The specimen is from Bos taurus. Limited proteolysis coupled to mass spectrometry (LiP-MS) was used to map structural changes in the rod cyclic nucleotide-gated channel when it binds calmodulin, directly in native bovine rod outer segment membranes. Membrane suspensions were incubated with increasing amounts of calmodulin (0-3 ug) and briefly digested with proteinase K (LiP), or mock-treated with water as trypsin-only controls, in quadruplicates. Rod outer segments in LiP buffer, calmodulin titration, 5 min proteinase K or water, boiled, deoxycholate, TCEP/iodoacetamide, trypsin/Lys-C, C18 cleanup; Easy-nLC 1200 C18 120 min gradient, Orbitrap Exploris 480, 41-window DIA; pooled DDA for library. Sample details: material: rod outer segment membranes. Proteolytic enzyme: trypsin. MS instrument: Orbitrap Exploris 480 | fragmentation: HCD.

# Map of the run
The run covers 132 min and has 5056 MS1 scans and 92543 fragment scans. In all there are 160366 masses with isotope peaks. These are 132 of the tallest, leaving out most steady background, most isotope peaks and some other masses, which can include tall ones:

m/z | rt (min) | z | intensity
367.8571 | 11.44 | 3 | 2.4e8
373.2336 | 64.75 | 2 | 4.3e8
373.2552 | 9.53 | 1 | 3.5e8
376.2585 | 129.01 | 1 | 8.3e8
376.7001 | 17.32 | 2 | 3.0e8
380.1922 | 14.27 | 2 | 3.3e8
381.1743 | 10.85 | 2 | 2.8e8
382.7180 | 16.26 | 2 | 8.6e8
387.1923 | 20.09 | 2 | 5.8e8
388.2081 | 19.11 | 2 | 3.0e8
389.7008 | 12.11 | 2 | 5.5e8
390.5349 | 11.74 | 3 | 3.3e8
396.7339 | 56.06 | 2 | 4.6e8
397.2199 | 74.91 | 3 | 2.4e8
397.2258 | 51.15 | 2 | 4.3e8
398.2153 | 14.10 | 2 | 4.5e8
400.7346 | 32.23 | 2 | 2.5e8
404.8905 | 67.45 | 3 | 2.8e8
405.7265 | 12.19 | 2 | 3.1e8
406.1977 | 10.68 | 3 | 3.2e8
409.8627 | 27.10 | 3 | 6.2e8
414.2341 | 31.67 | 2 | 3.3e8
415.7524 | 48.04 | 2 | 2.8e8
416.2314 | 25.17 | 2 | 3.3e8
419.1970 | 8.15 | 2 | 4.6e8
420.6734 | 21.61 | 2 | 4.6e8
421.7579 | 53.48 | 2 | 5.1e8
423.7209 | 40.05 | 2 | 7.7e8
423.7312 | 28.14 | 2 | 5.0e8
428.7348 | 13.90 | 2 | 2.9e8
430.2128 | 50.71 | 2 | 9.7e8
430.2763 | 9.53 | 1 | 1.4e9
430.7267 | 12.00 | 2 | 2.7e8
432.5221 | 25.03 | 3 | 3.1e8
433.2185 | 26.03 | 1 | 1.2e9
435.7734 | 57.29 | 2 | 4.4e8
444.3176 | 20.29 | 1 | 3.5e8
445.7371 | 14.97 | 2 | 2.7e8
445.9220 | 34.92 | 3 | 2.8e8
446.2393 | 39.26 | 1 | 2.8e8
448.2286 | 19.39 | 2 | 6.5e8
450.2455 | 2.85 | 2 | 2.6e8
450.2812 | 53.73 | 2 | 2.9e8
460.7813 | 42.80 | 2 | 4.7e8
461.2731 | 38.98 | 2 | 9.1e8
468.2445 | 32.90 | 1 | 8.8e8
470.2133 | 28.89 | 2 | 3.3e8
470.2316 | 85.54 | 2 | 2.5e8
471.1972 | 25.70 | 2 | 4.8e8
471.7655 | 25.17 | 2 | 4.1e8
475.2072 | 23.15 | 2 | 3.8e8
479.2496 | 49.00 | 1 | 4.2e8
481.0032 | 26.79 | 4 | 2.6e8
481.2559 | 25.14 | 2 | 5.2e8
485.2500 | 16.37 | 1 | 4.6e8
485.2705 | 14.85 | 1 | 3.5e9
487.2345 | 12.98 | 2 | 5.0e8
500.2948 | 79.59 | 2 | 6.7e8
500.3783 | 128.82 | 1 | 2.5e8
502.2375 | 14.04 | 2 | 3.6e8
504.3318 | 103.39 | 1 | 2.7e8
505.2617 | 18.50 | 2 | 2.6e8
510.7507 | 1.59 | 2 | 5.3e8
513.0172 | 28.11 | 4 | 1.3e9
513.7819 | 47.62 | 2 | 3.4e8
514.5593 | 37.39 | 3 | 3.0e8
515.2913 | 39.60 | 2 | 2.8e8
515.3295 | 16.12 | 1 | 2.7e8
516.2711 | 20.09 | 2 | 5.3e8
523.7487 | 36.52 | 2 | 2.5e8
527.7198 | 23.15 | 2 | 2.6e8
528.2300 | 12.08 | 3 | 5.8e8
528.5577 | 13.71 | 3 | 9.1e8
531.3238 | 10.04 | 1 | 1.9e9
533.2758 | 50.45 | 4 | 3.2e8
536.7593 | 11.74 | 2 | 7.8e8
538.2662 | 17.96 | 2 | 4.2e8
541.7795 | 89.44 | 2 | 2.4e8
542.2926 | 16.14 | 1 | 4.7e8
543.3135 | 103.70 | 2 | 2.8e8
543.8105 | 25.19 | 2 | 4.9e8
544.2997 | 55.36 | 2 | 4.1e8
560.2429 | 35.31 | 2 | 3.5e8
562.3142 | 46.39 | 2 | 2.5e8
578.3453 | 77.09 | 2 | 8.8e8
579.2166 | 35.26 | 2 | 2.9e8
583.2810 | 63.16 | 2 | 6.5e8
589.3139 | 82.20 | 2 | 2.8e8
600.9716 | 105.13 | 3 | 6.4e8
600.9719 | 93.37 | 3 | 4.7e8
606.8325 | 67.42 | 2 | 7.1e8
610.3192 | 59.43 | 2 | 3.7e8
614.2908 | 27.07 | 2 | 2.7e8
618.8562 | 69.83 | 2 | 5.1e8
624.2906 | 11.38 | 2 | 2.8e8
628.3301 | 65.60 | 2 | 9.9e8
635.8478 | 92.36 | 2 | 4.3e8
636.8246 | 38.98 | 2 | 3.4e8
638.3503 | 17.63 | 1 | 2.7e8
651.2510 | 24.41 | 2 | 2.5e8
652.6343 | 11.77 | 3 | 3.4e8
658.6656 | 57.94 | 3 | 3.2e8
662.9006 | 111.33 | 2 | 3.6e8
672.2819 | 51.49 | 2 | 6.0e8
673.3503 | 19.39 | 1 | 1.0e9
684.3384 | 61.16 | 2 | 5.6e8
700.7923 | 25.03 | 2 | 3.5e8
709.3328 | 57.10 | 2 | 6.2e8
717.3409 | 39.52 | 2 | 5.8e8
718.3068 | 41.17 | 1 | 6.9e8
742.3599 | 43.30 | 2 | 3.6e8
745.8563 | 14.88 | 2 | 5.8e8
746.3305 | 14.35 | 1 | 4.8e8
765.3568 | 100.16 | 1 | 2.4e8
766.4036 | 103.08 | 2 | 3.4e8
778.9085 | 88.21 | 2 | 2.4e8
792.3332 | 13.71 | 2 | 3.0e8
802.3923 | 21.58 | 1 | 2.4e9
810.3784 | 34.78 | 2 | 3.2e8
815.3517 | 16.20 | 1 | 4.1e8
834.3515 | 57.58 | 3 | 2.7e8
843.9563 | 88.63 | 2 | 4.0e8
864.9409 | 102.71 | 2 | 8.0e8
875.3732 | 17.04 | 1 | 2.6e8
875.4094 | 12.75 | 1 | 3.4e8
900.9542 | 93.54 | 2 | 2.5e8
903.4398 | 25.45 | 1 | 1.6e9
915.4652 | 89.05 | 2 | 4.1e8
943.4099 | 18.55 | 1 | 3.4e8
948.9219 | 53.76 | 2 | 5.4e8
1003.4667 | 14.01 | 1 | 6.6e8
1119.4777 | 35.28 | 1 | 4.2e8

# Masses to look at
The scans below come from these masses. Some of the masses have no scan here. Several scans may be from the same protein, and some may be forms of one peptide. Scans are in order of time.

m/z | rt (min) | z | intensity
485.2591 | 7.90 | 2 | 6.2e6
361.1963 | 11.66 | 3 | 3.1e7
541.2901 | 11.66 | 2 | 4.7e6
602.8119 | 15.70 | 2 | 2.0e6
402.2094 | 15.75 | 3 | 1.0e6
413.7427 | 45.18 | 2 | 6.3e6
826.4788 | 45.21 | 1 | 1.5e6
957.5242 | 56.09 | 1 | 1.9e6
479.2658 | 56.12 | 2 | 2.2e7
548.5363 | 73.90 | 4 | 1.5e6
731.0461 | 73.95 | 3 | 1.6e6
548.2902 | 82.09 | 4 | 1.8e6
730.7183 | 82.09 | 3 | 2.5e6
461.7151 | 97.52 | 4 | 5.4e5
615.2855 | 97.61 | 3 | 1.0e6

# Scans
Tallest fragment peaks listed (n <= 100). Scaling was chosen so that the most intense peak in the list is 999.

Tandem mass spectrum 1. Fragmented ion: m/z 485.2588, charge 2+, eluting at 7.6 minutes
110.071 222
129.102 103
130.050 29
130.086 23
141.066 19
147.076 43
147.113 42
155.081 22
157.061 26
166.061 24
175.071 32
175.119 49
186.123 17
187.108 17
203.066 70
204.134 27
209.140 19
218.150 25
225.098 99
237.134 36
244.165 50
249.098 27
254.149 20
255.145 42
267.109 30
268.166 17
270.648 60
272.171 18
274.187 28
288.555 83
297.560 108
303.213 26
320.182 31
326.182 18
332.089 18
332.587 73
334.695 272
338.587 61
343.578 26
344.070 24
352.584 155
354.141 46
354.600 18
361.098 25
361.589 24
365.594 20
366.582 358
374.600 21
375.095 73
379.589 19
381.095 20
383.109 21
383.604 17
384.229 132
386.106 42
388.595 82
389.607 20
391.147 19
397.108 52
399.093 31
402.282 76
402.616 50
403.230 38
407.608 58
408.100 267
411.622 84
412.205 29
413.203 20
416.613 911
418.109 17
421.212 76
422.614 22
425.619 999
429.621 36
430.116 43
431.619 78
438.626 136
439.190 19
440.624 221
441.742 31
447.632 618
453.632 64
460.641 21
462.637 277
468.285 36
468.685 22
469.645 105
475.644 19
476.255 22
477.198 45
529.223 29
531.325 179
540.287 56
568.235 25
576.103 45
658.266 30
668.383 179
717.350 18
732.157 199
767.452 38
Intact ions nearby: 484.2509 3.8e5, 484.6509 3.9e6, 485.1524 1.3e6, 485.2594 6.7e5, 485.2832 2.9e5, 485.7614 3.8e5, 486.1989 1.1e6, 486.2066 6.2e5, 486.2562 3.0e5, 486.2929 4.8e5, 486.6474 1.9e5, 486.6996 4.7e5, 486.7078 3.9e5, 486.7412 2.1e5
Ion assignments: y1 at 147.113 | y2 at 303.213 | y3 at 402.282 | y4 at 531.325 | y5 at 668.383 | y5²⁺ at 334.695 | y6 at 767.452 | y6²⁺ at 384.229 | y7²⁺ at 441.742 | b2 at 203.066 | b4 at 439.190 | b5 at 568.235 | b7²⁺ at 412.205 | y1-H2O at 129.102 | y1-NH3 at 130.086 | y5-NH3²⁺ at 326.182 | a2 at 175.071 | precursor-H2O²⁺ at 476.255 | immonium H at 110.071
Match: SDVHEVRK
Confidence: 99%

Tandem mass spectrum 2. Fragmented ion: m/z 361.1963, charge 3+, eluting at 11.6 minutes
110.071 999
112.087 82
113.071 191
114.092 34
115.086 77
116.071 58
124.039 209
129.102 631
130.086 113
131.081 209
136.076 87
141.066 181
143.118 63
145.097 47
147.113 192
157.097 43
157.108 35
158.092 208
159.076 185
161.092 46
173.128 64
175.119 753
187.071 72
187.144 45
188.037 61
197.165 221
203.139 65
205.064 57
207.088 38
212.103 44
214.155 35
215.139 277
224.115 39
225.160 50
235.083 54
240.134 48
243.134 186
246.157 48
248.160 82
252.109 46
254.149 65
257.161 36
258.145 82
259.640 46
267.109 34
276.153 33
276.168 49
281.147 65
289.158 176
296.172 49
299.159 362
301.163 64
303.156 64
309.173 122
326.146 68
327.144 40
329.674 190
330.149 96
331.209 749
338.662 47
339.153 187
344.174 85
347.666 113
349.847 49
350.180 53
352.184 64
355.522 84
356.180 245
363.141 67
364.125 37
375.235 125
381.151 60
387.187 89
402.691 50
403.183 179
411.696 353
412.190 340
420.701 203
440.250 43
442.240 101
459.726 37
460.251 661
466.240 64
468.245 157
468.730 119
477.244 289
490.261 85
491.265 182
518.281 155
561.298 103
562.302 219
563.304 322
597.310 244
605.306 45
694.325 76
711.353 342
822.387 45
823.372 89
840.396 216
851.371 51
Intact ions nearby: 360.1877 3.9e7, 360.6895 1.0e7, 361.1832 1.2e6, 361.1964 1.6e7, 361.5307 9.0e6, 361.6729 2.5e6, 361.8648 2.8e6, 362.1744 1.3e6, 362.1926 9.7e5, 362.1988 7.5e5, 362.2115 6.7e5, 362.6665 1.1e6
Ion assignments: y1 at 175.119 | y3 at 331.209 | y4 at 460.251 | y5 at 597.310 | y5²⁺ at 299.159 | y6 at 711.353 | y6²⁺ at 356.180 | y7 at 840.396 | y7²⁺ at 420.701 | y8²⁺ at 477.244 | y1-H2O at 157.108 | y1-NH3 at 158.092 | y2-NH3 at 257.161 | y4-H2O at 442.240 | y6-NH3 at 694.325 | y6-NH3²⁺ at 347.666 | y7-H2O at 822.387 | y7-NH3 at 823.372 | y7-H2O²⁺ at 411.696 | y7-NH3²⁺ at 412.190 | y8-NH3²⁺ at 468.730 | b2-NH3 at 225.160 | b4-NH3 at 468.245 | b5-NH3 at 605.306 | b5-NH3²⁺ at 303.156 | precursor-NH3³⁺ at 355.522 | int. GV-CO at 129.102 | int. GV at 157.097 | int. EG-CO at 159.076 | int. EG at 187.071 | int. IE-CO at 215.139 | int. NH-CO at 224.115 | int. IE at 243.134 | int. NH at 252.109 | int. HE at 267.109 | int. ENH-H2O at 363.141 | int. ENH at 381.151 | immonium H at 110.071 | immonium R-NH3 at 112.087
Match: KIENHEGVR
Confidence: 99%

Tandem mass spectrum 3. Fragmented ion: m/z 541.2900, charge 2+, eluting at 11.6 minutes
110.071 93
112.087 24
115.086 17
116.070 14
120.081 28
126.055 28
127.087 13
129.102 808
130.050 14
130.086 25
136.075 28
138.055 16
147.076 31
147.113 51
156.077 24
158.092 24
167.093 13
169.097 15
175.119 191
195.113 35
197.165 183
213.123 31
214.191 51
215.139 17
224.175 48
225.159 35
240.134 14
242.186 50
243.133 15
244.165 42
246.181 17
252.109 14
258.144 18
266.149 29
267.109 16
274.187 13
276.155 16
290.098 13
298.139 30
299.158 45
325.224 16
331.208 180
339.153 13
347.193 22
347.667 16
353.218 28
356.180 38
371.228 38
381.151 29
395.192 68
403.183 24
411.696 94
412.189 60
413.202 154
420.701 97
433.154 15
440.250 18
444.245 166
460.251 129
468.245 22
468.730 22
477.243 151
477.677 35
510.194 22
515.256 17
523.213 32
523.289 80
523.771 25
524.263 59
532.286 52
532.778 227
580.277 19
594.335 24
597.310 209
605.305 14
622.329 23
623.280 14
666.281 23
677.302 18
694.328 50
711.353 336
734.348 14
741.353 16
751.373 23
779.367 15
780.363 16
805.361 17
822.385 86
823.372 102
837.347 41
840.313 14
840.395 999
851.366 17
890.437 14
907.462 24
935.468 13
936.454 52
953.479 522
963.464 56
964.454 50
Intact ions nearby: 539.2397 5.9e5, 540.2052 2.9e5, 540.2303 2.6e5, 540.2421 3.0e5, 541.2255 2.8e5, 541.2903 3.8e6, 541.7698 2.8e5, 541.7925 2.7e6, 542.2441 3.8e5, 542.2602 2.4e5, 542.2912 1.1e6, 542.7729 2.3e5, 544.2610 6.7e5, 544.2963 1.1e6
The same neutral mass as scan 2, in a different charge state and at about the same time. The peaks in common include that scan's y4, y5, y5²⁺, y6, y6²⁺, y7, y7²⁺ and y8²⁺.
Ion assignments: y1 at 175.119 | y2 at 274.187 | y3 at 331.208 | y4 at 460.251 | y5 at 597.310 | y5²⁺ at 299.158 | y6 at 711.353 | y6²⁺ at 356.180 | y7 at 840.395 | y7²⁺ at 420.701 | y8 at 953.479 | y8²⁺ at 477.243 | b2 at 242.186 | b3 at 371.228 | b5 at 622.329 | b6 at 751.373 | b8 at 907.462 | y1-NH3 at 158.092 | y6-NH3 at 694.328 | y6-NH3²⁺ at 347.667 | y7-H2O at 822.385 | y7-NH3 at 823.372 | y7-H2O²⁺ at 411.696 | y7-NH3²⁺ at 412.189 | y8-H2O at 935.468 | y8-NH3 at 936.454 | y8-NH3²⁺ at 468.730 | b2-H2O at 224.175 | b2-NH3 at 225.159 | b3-H2O at 353.218 | b4-NH3 at 468.245 | b5-NH3 at 605.305 | b6-NH3 at 734.348 | b8-NH3 at 890.437 | a2 at 214.191 | a5 at 594.335 | precursor-H2O²⁺ at 532.286 | precursor-NH3²⁺ at 532.778 | int. IE-CO at 215.139 | int. IE at 243.133 | int. NH at 252.109 | int. HE at 267.109 | int. ENH at 381.151 | int. ENHE at 510.194 | immonium H at 110.071 | immonium R-NH3 at 112.087
Match: KIENHEGVR
Confidence: 99%

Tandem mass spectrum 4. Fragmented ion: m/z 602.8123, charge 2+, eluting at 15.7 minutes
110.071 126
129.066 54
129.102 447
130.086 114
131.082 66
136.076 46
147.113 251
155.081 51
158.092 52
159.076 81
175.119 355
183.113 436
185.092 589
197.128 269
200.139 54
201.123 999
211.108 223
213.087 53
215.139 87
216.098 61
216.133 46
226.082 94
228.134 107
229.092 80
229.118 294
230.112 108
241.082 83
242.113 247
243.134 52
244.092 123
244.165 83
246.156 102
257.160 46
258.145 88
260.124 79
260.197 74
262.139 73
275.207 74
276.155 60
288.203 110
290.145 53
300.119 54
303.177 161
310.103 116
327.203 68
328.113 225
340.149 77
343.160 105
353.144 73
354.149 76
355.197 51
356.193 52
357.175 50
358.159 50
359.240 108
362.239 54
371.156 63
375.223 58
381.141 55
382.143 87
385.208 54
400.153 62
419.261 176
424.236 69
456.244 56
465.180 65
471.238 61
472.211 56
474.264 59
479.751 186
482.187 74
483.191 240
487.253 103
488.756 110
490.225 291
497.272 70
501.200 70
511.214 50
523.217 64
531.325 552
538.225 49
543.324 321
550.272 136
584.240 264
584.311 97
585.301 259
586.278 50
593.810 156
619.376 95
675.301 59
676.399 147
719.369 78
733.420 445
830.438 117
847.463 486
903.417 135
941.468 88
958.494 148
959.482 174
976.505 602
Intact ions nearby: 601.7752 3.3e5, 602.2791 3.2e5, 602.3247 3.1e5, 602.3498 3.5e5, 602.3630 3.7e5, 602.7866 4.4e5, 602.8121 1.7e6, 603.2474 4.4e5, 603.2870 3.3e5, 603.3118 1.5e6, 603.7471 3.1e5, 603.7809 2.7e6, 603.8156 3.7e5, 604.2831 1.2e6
Ion assignments: y1 at 147.113 | y2 at 275.207 | y3 at 362.239 | y4 at 419.261 | y6 at 619.376 | y7 at 676.399 | y8 at 733.420 | y9 at 847.463 | y9²⁺ at 424.236 | y10 at 976.505 | y10²⁺ at 488.756 | b2 at 229.118 | b3 at 358.159 | y1-H2O at 129.102 | y1-NH3 at 130.086 | y9-NH3 at 830.438 | y10-H2O at 958.494 | y10-NH3 at 959.482 | y10-H2O²⁺ at 479.751 | b2-H2O at 211.108 | b3-H2O at 340.149 | b5-H2O at 511.214 | a2 at 201.123 | precursor-H2O²⁺ at 593.810 | int. NGG at 229.092 | int. GSL at 258.145 | int. VEN at 343.160
Match: EVENGGSLGSKK
Confidence: 99%

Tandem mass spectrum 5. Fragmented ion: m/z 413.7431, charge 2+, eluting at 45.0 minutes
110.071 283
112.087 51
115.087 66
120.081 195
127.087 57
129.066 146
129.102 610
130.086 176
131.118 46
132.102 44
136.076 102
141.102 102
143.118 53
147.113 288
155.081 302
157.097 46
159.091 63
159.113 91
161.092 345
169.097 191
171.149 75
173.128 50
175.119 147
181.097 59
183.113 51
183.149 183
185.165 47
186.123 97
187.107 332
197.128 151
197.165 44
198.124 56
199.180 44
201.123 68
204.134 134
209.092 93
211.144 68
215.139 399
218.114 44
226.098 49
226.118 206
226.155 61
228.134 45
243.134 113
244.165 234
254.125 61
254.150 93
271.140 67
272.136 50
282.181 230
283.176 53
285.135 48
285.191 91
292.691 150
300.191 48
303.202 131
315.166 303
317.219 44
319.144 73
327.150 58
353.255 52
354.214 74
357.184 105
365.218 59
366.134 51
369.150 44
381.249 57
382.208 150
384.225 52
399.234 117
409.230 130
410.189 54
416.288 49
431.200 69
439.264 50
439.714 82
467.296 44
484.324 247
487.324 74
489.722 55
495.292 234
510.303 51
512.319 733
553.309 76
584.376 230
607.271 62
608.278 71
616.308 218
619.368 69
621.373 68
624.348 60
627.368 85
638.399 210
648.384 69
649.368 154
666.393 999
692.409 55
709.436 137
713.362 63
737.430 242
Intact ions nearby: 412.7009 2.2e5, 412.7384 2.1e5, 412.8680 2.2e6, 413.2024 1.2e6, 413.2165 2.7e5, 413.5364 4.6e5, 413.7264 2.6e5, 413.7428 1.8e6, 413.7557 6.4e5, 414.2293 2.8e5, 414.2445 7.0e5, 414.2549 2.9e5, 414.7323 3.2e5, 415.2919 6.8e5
Ion assignments: y2 at 161.092 | y3 at 218.114 | y4 at 315.166 | b2 at 186.123 | b3 at 285.191 | b4 at 399.234 | b5 at 512.319 | b7 at 666.393 | b8 at 737.430 | b2-NH3 at 169.097 | b4-NH3 at 382.208 | b5-NH3 at 495.292 | b7-H2O at 648.384 | b7-NH3 at 649.368 | a5 at 484.324 | a7 at 638.399 | a8 at 709.436 | int. PGA at 226.118 | int. GVN at 271.140 | int. GVNL at 384.225
Match: KGVNLPGAA
Confidence: 99%

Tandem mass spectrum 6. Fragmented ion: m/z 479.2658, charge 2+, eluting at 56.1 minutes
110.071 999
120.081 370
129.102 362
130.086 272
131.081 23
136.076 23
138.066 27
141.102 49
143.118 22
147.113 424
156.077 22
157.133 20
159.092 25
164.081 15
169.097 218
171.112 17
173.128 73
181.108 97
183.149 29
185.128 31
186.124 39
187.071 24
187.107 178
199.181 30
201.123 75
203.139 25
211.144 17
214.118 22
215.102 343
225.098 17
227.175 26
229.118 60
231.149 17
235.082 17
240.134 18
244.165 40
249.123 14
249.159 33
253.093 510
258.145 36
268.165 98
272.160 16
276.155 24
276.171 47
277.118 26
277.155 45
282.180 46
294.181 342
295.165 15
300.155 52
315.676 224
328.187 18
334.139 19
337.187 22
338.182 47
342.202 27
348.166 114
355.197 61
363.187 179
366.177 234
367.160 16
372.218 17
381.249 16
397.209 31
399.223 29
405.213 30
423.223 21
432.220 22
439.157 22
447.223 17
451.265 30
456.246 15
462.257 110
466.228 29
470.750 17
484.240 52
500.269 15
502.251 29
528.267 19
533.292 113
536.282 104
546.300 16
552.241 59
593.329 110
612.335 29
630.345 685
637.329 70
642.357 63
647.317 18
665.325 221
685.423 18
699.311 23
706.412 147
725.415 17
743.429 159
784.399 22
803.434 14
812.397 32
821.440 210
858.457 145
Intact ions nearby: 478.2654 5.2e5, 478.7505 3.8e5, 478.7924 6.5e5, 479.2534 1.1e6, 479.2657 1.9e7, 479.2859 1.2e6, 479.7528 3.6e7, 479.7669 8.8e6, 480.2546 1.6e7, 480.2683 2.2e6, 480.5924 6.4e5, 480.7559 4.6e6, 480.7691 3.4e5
Ion assignments: y1 at 147.113 | y2 at 276.155 | y3 at 363.187 | y4 at 462.257 | y5 at 533.292 | y6 at 630.345 | y6²⁺ at 315.676 | y7 at 743.429 | y7²⁺ at 372.218 | y8 at 858.457 | b2 at 215.102 | b3 at 328.187 | y1-H2O at 129.102 | y1-NH3 at 130.086 | y2-H2O at 258.145 | y6-H2O at 612.335 | y7-H2O at 725.415 | a2 at 187.107 | precursor-NH3²⁺ at 470.750 | int. PAV at 268.165 | int. LPA at 282.180 | int. PAVS at 355.197 | int. LPAV at 381.249 | int. DLPA at 397.209 | int. PAVSE at 484.240
Match: VDLPAVSEK
Confidence: 99%

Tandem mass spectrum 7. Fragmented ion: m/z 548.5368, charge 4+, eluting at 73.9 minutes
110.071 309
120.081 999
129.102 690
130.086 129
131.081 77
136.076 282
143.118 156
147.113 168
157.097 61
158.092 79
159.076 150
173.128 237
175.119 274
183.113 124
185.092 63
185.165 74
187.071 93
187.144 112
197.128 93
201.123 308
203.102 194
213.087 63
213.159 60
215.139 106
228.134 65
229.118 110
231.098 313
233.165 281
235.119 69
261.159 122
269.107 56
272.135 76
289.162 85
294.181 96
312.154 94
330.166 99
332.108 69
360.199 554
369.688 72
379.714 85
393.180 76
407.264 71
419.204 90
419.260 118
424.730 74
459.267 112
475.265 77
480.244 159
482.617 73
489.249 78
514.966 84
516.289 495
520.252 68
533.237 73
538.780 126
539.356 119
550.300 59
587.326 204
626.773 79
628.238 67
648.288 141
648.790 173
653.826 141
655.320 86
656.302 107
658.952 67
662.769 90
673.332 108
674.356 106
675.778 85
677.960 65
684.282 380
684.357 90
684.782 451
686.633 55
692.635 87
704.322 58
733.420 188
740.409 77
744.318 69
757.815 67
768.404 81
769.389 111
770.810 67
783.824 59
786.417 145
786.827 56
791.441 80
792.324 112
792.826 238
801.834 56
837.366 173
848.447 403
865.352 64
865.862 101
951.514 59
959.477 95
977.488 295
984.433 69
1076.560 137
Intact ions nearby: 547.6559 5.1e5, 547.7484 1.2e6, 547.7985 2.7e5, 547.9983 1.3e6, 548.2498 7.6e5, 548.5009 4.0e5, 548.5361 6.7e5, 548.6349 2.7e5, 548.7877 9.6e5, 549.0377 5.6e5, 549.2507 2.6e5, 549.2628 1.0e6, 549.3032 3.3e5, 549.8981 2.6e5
Relative to scan 4, the neutral mass is about 986.51 Da heavier. Recurring here: scan 4's y1, y4 and y8.
Ion assignments: y1 at 147.113 | y4 at 419.260 | y8 at 733.420 | y9 at 848.447 | y9²⁺ at 424.730 | y10 at 977.488 | y10²⁺ at 489.249 | y11 at 1076.560 | y11²⁺ at 538.780 | y13²⁺ at 653.826 | b6 at 673.332 | b7 at 786.417 | y1-H2O at 129.102 | y1-NH3 at 130.086 | y10-H2O at 959.477 | y10-H2O²⁺ at 480.244 | b2-H2O²⁺ at 120.081 | b6-H2O at 655.320 | b6-NH3 at 656.302 | b7-H2O at 768.404 | b7-NH3 at 769.389 | int. VTE-H2O at 312.154 | int. VTE at 330.166
Match: QKGPDFLVTEVEN[Deamidated]GGSLGSKK
Confidence: 90%

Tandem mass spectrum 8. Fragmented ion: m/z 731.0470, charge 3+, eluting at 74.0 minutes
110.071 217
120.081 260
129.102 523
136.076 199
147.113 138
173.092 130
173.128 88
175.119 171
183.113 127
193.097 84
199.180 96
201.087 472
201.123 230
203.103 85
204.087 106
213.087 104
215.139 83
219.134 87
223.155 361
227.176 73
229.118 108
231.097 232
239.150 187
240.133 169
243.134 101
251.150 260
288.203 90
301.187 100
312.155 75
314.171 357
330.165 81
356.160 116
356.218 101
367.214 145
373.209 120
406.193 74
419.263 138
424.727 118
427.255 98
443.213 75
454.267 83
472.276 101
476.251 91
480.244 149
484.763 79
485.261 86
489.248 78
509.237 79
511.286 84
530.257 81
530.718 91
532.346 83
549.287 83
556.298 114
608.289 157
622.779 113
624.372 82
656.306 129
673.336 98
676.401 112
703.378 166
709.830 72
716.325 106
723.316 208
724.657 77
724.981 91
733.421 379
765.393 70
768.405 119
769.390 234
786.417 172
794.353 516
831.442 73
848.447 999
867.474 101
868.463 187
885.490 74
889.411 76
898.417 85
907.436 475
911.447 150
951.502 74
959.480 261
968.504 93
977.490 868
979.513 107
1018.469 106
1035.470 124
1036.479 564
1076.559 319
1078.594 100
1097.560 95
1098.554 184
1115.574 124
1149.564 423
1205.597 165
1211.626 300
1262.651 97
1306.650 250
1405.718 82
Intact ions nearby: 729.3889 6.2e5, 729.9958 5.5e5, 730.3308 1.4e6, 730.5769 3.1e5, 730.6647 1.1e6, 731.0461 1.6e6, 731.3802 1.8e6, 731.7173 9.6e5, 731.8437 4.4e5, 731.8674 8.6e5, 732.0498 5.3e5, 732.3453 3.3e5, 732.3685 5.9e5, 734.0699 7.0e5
The same neutral mass as scan 7, in a different charge state and at about the same time. The peaks in common include scan 7's y1, y4, y8, y9, y9²⁺, y10, y10²⁺ and y11.
Ion assignments: y1 at 147.113 | y4 at 419.263 | y5 at 532.346 | y7 at 676.401 | y8 at 733.421 | y8²⁺ at 367.214 | y9 at 848.447 | y9²⁺ at 424.727 | y10 at 977.490 | y10²⁺ at 489.248 | y11 at 1076.559 | y12 at 1205.597 | y13 at 1306.650 | y14 at 1405.718 | b6 at 673.336 | b7 at 786.417 | b8 at 885.490 | b10 at 1115.574 | y1-H2O at 129.102 | y6-H2O²⁺ at 301.187 | y10-H2O at 959.480 | y10-H2O²⁺ at 480.244 | b2-H2O at 239.150 | b2-NH3 at 240.133 | b2-H2O²⁺ at 120.081 | b5-NH3 at 509.237 | b6-NH3 at 656.306 | b7-H2O at 768.405 | b7-NH3 at 769.390 | b8-H2O at 867.474 | b8-NH3 at 868.463 | b9-H2O²⁺ at 484.763 | b10-H2O at 1097.560 | b10-NH3 at 1098.554 | b10-H2O²⁺ at 549.287 | int. VT-CO at 173.128 | int. VT-H2O at 183.113 | int. VT at 201.123 | int. TE-CO at 203.103 | int. PD at 213.087 | int. EV at 229.118 | int. TE at 231.097 | int. VTE-H2O at 312.155 | int. VTE at 330.165 | b9-H2O²⁺ iso1 at 485.261
Match: QKGPDFLVTEVEN[Deamidated]GGSLGSKK
Confidence: 99%

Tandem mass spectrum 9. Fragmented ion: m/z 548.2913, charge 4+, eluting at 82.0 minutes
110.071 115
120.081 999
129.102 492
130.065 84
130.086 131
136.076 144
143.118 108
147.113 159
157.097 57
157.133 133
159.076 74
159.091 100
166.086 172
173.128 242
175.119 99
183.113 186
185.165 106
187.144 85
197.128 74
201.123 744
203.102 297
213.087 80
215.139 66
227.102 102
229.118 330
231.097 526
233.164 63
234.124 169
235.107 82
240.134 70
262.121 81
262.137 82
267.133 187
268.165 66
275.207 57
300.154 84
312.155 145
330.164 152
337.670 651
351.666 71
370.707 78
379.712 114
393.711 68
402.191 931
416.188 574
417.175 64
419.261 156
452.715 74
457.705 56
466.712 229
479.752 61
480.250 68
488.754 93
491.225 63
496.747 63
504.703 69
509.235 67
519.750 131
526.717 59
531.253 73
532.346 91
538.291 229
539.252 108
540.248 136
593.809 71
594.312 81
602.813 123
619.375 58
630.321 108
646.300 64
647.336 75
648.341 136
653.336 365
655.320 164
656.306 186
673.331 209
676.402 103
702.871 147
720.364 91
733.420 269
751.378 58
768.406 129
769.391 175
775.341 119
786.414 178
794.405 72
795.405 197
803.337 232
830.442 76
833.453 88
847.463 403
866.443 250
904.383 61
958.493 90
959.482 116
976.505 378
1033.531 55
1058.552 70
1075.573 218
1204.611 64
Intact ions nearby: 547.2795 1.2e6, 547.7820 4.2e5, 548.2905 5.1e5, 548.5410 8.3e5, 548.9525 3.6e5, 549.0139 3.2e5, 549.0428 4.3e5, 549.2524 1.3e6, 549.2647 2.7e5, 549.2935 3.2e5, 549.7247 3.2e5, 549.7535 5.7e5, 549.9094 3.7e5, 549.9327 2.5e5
Against scan 7, the neutral mass is about 0.98 Da lighter. Shared peaks include scan 7's b6, b7, y1, y4 and y8. Moved by the same mass, divided by the ion's charge: that scan's y9 to 847.463, y10 to 976.505, y10²⁺ to 488.754, y11 to 1075.573, y11²⁺ to 538.291.
Ion assignments: y1 at 147.113 | y2 at 275.207 | y4 at 419.261 | y5 at 532.346 | y6 at 619.375 | y7 at 676.402 | y8 at 733.420 | y9 at 847.463 | y10 at 976.505 | y10²⁺ at 488.754 | y11 at 1075.573 | y11²⁺ at 538.291 | y12 at 1204.611 | y12²⁺ at 602.813 | y13²⁺ at 653.336 | y14²⁺ at 702.871 | b6 at 673.331 | b7 at 786.414 | b7²⁺ at 393.711 | y1-H2O at 129.102 | y1-NH3 at 130.086 | y9-NH3 at 830.442 | y10-H2O at 958.493 | y10-NH3 at 959.482 | y10-H2O²⁺ at 479.752 | y11-NH3 at 1058.552 | y12-H2O²⁺ at 593.809 | b2-NH3 at 240.134 | b2-H2O²⁺ at 120.081 | b5-NH3 at 509.235 | b6-H2O at 655.320 | b6-NH3 at 656.306 | b7-H2O at 768.406 | b7-NH3 at 769.391 | b13-H2O²⁺ at 720.364 | int. VTE-H2O at 312.155 | int. VTE at 330.164 | int. GPDF at 417.175 | y10-H2O²⁺ iso1 at 480.250 | y12-H2O²⁺ iso1 at 594.312
Match: QKGPDFLVTEVENGGSLGSKK
Confidence: 99%

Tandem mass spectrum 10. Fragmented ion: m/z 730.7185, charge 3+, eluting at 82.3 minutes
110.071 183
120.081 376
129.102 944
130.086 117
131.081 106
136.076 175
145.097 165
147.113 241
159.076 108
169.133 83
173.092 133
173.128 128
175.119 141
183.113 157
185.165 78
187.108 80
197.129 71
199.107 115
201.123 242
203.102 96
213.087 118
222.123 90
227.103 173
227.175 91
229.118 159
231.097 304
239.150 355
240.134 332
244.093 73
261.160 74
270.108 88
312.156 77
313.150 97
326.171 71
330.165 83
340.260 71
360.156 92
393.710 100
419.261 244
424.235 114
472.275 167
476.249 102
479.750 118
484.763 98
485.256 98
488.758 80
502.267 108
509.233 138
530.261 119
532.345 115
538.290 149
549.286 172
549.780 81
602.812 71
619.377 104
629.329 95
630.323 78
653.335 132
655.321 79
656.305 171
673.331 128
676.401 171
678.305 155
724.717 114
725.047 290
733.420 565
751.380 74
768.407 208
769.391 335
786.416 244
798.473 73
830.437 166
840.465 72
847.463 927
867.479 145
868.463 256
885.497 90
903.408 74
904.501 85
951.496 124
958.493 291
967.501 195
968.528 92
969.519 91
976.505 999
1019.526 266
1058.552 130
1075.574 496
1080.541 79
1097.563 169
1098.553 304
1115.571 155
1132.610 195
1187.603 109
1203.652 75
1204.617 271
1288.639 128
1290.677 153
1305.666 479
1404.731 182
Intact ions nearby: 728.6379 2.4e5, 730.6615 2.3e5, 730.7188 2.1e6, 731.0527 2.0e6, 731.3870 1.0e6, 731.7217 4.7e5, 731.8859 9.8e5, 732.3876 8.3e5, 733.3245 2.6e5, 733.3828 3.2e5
Same neutral mass as scan 9, at another charge and at about the same time. The peaks in common include that scan's y9, y10, y10²⁺, y11, y11²⁺, y12, y12²⁺ and y13²⁺.
Ion assignments: y1 at 147.113 | y4 at 419.261 | y5 at 532.345 | y6 at 619.377 | y7 at 676.401 | y8 at 733.420 | y9 at 847.463 | y9²⁺ at 424.235 | y10 at 976.505 | y10²⁺ at 488.758 | y11 at 1075.574 | y11²⁺ at 538.290 | y12 at 1204.617 | y12²⁺ at 602.812 | y13 at 1305.666 | y13²⁺ at 653.335 | y14 at 1404.731 | y19²⁺ at 967.501 | b6 at 673.331 | b7 at 786.416 | b7²⁺ at 393.710 | b10 at 1115.571 | y1-H2O at 129.102 | y1-NH3 at 130.086 | y9-NH3 at 830.437 | y10-H2O at 958.493 | y10-H2O²⁺ at 479.750 | y11-NH3 at 1058.552 | y13-NH3 at 1288.639 | b2-H2O at 239.150 | b2-NH3 at 240.134 | b2-H2O²⁺ at 120.081 | b5-NH3 at 509.233 | b6-H2O at 655.321 | b6-NH3 at 656.305 | b7-H2O at 768.407 | b7-NH3 at 769.391 | b8-H2O at 867.479 | b8-NH3 at 868.463 | b9-H2O at 968.528 | b9-H2O²⁺ at 484.763 | b9-NH3²⁺ at 485.256 | b10-H2O at 1097.563 | b10-NH3 at 1098.553 | b10-H2O²⁺ at 549.286 | b10-NH3²⁺ at 549.780 | precursor-H2O³⁺ at 724.717 | precursor-NH3³⁺ at 725.047 | int. VT-CO at 173.128 | int. VT-H2O at 183.113 | int. VT at 201.123 | int. TE-CO at 203.102 | int. PD at 213.087 | int. EV at 229.118 | int. TE at 231.097 | int. EN at 244.093 | int. FL at 261.160 | int. GPD at 270.108 | int. VTE-H2O at 312.156 | int. VTE at 330.165 | int. PDF at 360.156
Match: QKGPDFLVTEVENGGSLGSKK
Confidence: 99%

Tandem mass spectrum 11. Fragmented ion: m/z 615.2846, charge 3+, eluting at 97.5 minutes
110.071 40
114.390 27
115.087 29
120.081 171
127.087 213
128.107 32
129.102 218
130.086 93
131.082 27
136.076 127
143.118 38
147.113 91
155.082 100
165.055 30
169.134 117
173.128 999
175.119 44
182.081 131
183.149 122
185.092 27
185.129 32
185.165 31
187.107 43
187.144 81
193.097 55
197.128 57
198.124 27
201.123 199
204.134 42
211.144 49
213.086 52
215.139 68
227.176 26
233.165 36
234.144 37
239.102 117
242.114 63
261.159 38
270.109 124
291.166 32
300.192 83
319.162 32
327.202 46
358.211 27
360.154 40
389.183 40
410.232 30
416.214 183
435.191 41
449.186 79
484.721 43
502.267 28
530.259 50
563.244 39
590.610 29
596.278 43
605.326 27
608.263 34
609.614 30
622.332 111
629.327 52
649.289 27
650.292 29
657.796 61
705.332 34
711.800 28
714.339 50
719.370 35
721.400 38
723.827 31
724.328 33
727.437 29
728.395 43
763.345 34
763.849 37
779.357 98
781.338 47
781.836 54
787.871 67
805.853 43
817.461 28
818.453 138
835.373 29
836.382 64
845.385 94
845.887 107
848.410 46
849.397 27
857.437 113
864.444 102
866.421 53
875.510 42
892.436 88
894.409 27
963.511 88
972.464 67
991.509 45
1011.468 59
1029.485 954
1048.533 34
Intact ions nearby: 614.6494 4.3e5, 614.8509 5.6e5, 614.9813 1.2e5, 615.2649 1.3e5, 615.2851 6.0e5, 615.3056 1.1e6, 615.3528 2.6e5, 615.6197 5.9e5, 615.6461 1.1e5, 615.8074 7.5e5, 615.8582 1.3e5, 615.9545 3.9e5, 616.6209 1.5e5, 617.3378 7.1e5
Ion assignments: y1 at 147.113 | y2 at 234.144 | y3 at 291.166 | y7 at 605.326 | y8 at 719.370 | y9 at 848.410 | y12²⁺ at 608.263 | y13²⁺ at 657.796 | y14²⁺ at 714.339 | y15²⁺ at 787.871 | y16²⁺ at 845.385 | y17³⁺ at 596.278 | b2 at 155.082 | b3 at 270.109 | b5 at 530.259 | b6 at 629.327 | y1-H2O at 129.102 | y1-NH3 at 130.086 | y13-NH3²⁺ at 649.289 | y14-H2O²⁺ at 705.332 | y15-NH3²⁺ at 779.357 | y16-H2O²⁺ at 836.382 | a2 at 127.087 | a3 at 242.114 | a5 at 502.267 | precursor-NH3³⁺ at 609.614 | int. PDF at 360.154 | immonium F at 120.081 | y16²⁺ iso1 at 845.887
Match: GPDFLVTEVENGGSLGSK with a calcium ion in place of two protons (+37.947 Da) (unlocalised)
Confidence: 90%

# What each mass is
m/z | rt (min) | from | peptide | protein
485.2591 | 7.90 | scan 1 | SDVHEVRK | PKM2
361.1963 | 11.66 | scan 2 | KIENHEGVR | PKM2
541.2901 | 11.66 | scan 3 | KIENHEGVR | PKM2
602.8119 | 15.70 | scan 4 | EVENGGSLGSKK | PKM2
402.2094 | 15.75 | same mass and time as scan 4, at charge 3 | EVENGGSLGSKK | PKM2
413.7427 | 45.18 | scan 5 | KGVNLPGAA | PKM2
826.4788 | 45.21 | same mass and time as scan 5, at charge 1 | KGVNLPGAA | PKM2
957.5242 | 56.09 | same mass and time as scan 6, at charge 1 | VDLPAVSEK | PKM2
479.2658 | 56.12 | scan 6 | VDLPAVSEK | PKM2
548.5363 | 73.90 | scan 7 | QKGPDFLVTEVEN[Deamidated]GGSLGSKK | PKM2
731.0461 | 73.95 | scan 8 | QKGPDFLVTEVEN[Deamidated]GGSLGSKK | PKM2
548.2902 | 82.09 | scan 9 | QKGPDFLVTEVENGGSLGSKK | PKM2
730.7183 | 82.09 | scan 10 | QKGPDFLVTEVENGGSLGSKK | PKM2
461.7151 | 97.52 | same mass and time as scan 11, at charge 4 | GPDFLVTEVENGGSLGSK with a calcium ion in place of two protons (+37.947 Da); the site is not settled | PKM2
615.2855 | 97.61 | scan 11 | GPDFLVTEVENGGSLGSK with a calcium ion in place of two protons (+37.947 Da); the site is not settled | PKM2

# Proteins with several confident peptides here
- Scans 1, 2, 3, 4, 5, 6, 7, 8, 9, 10 and 11: 7 peptides of Pyruvate kinase (PKM2, Q3ZC87). These scans cover residues 221-258, 283-290 and 304-312 of its 565 residues.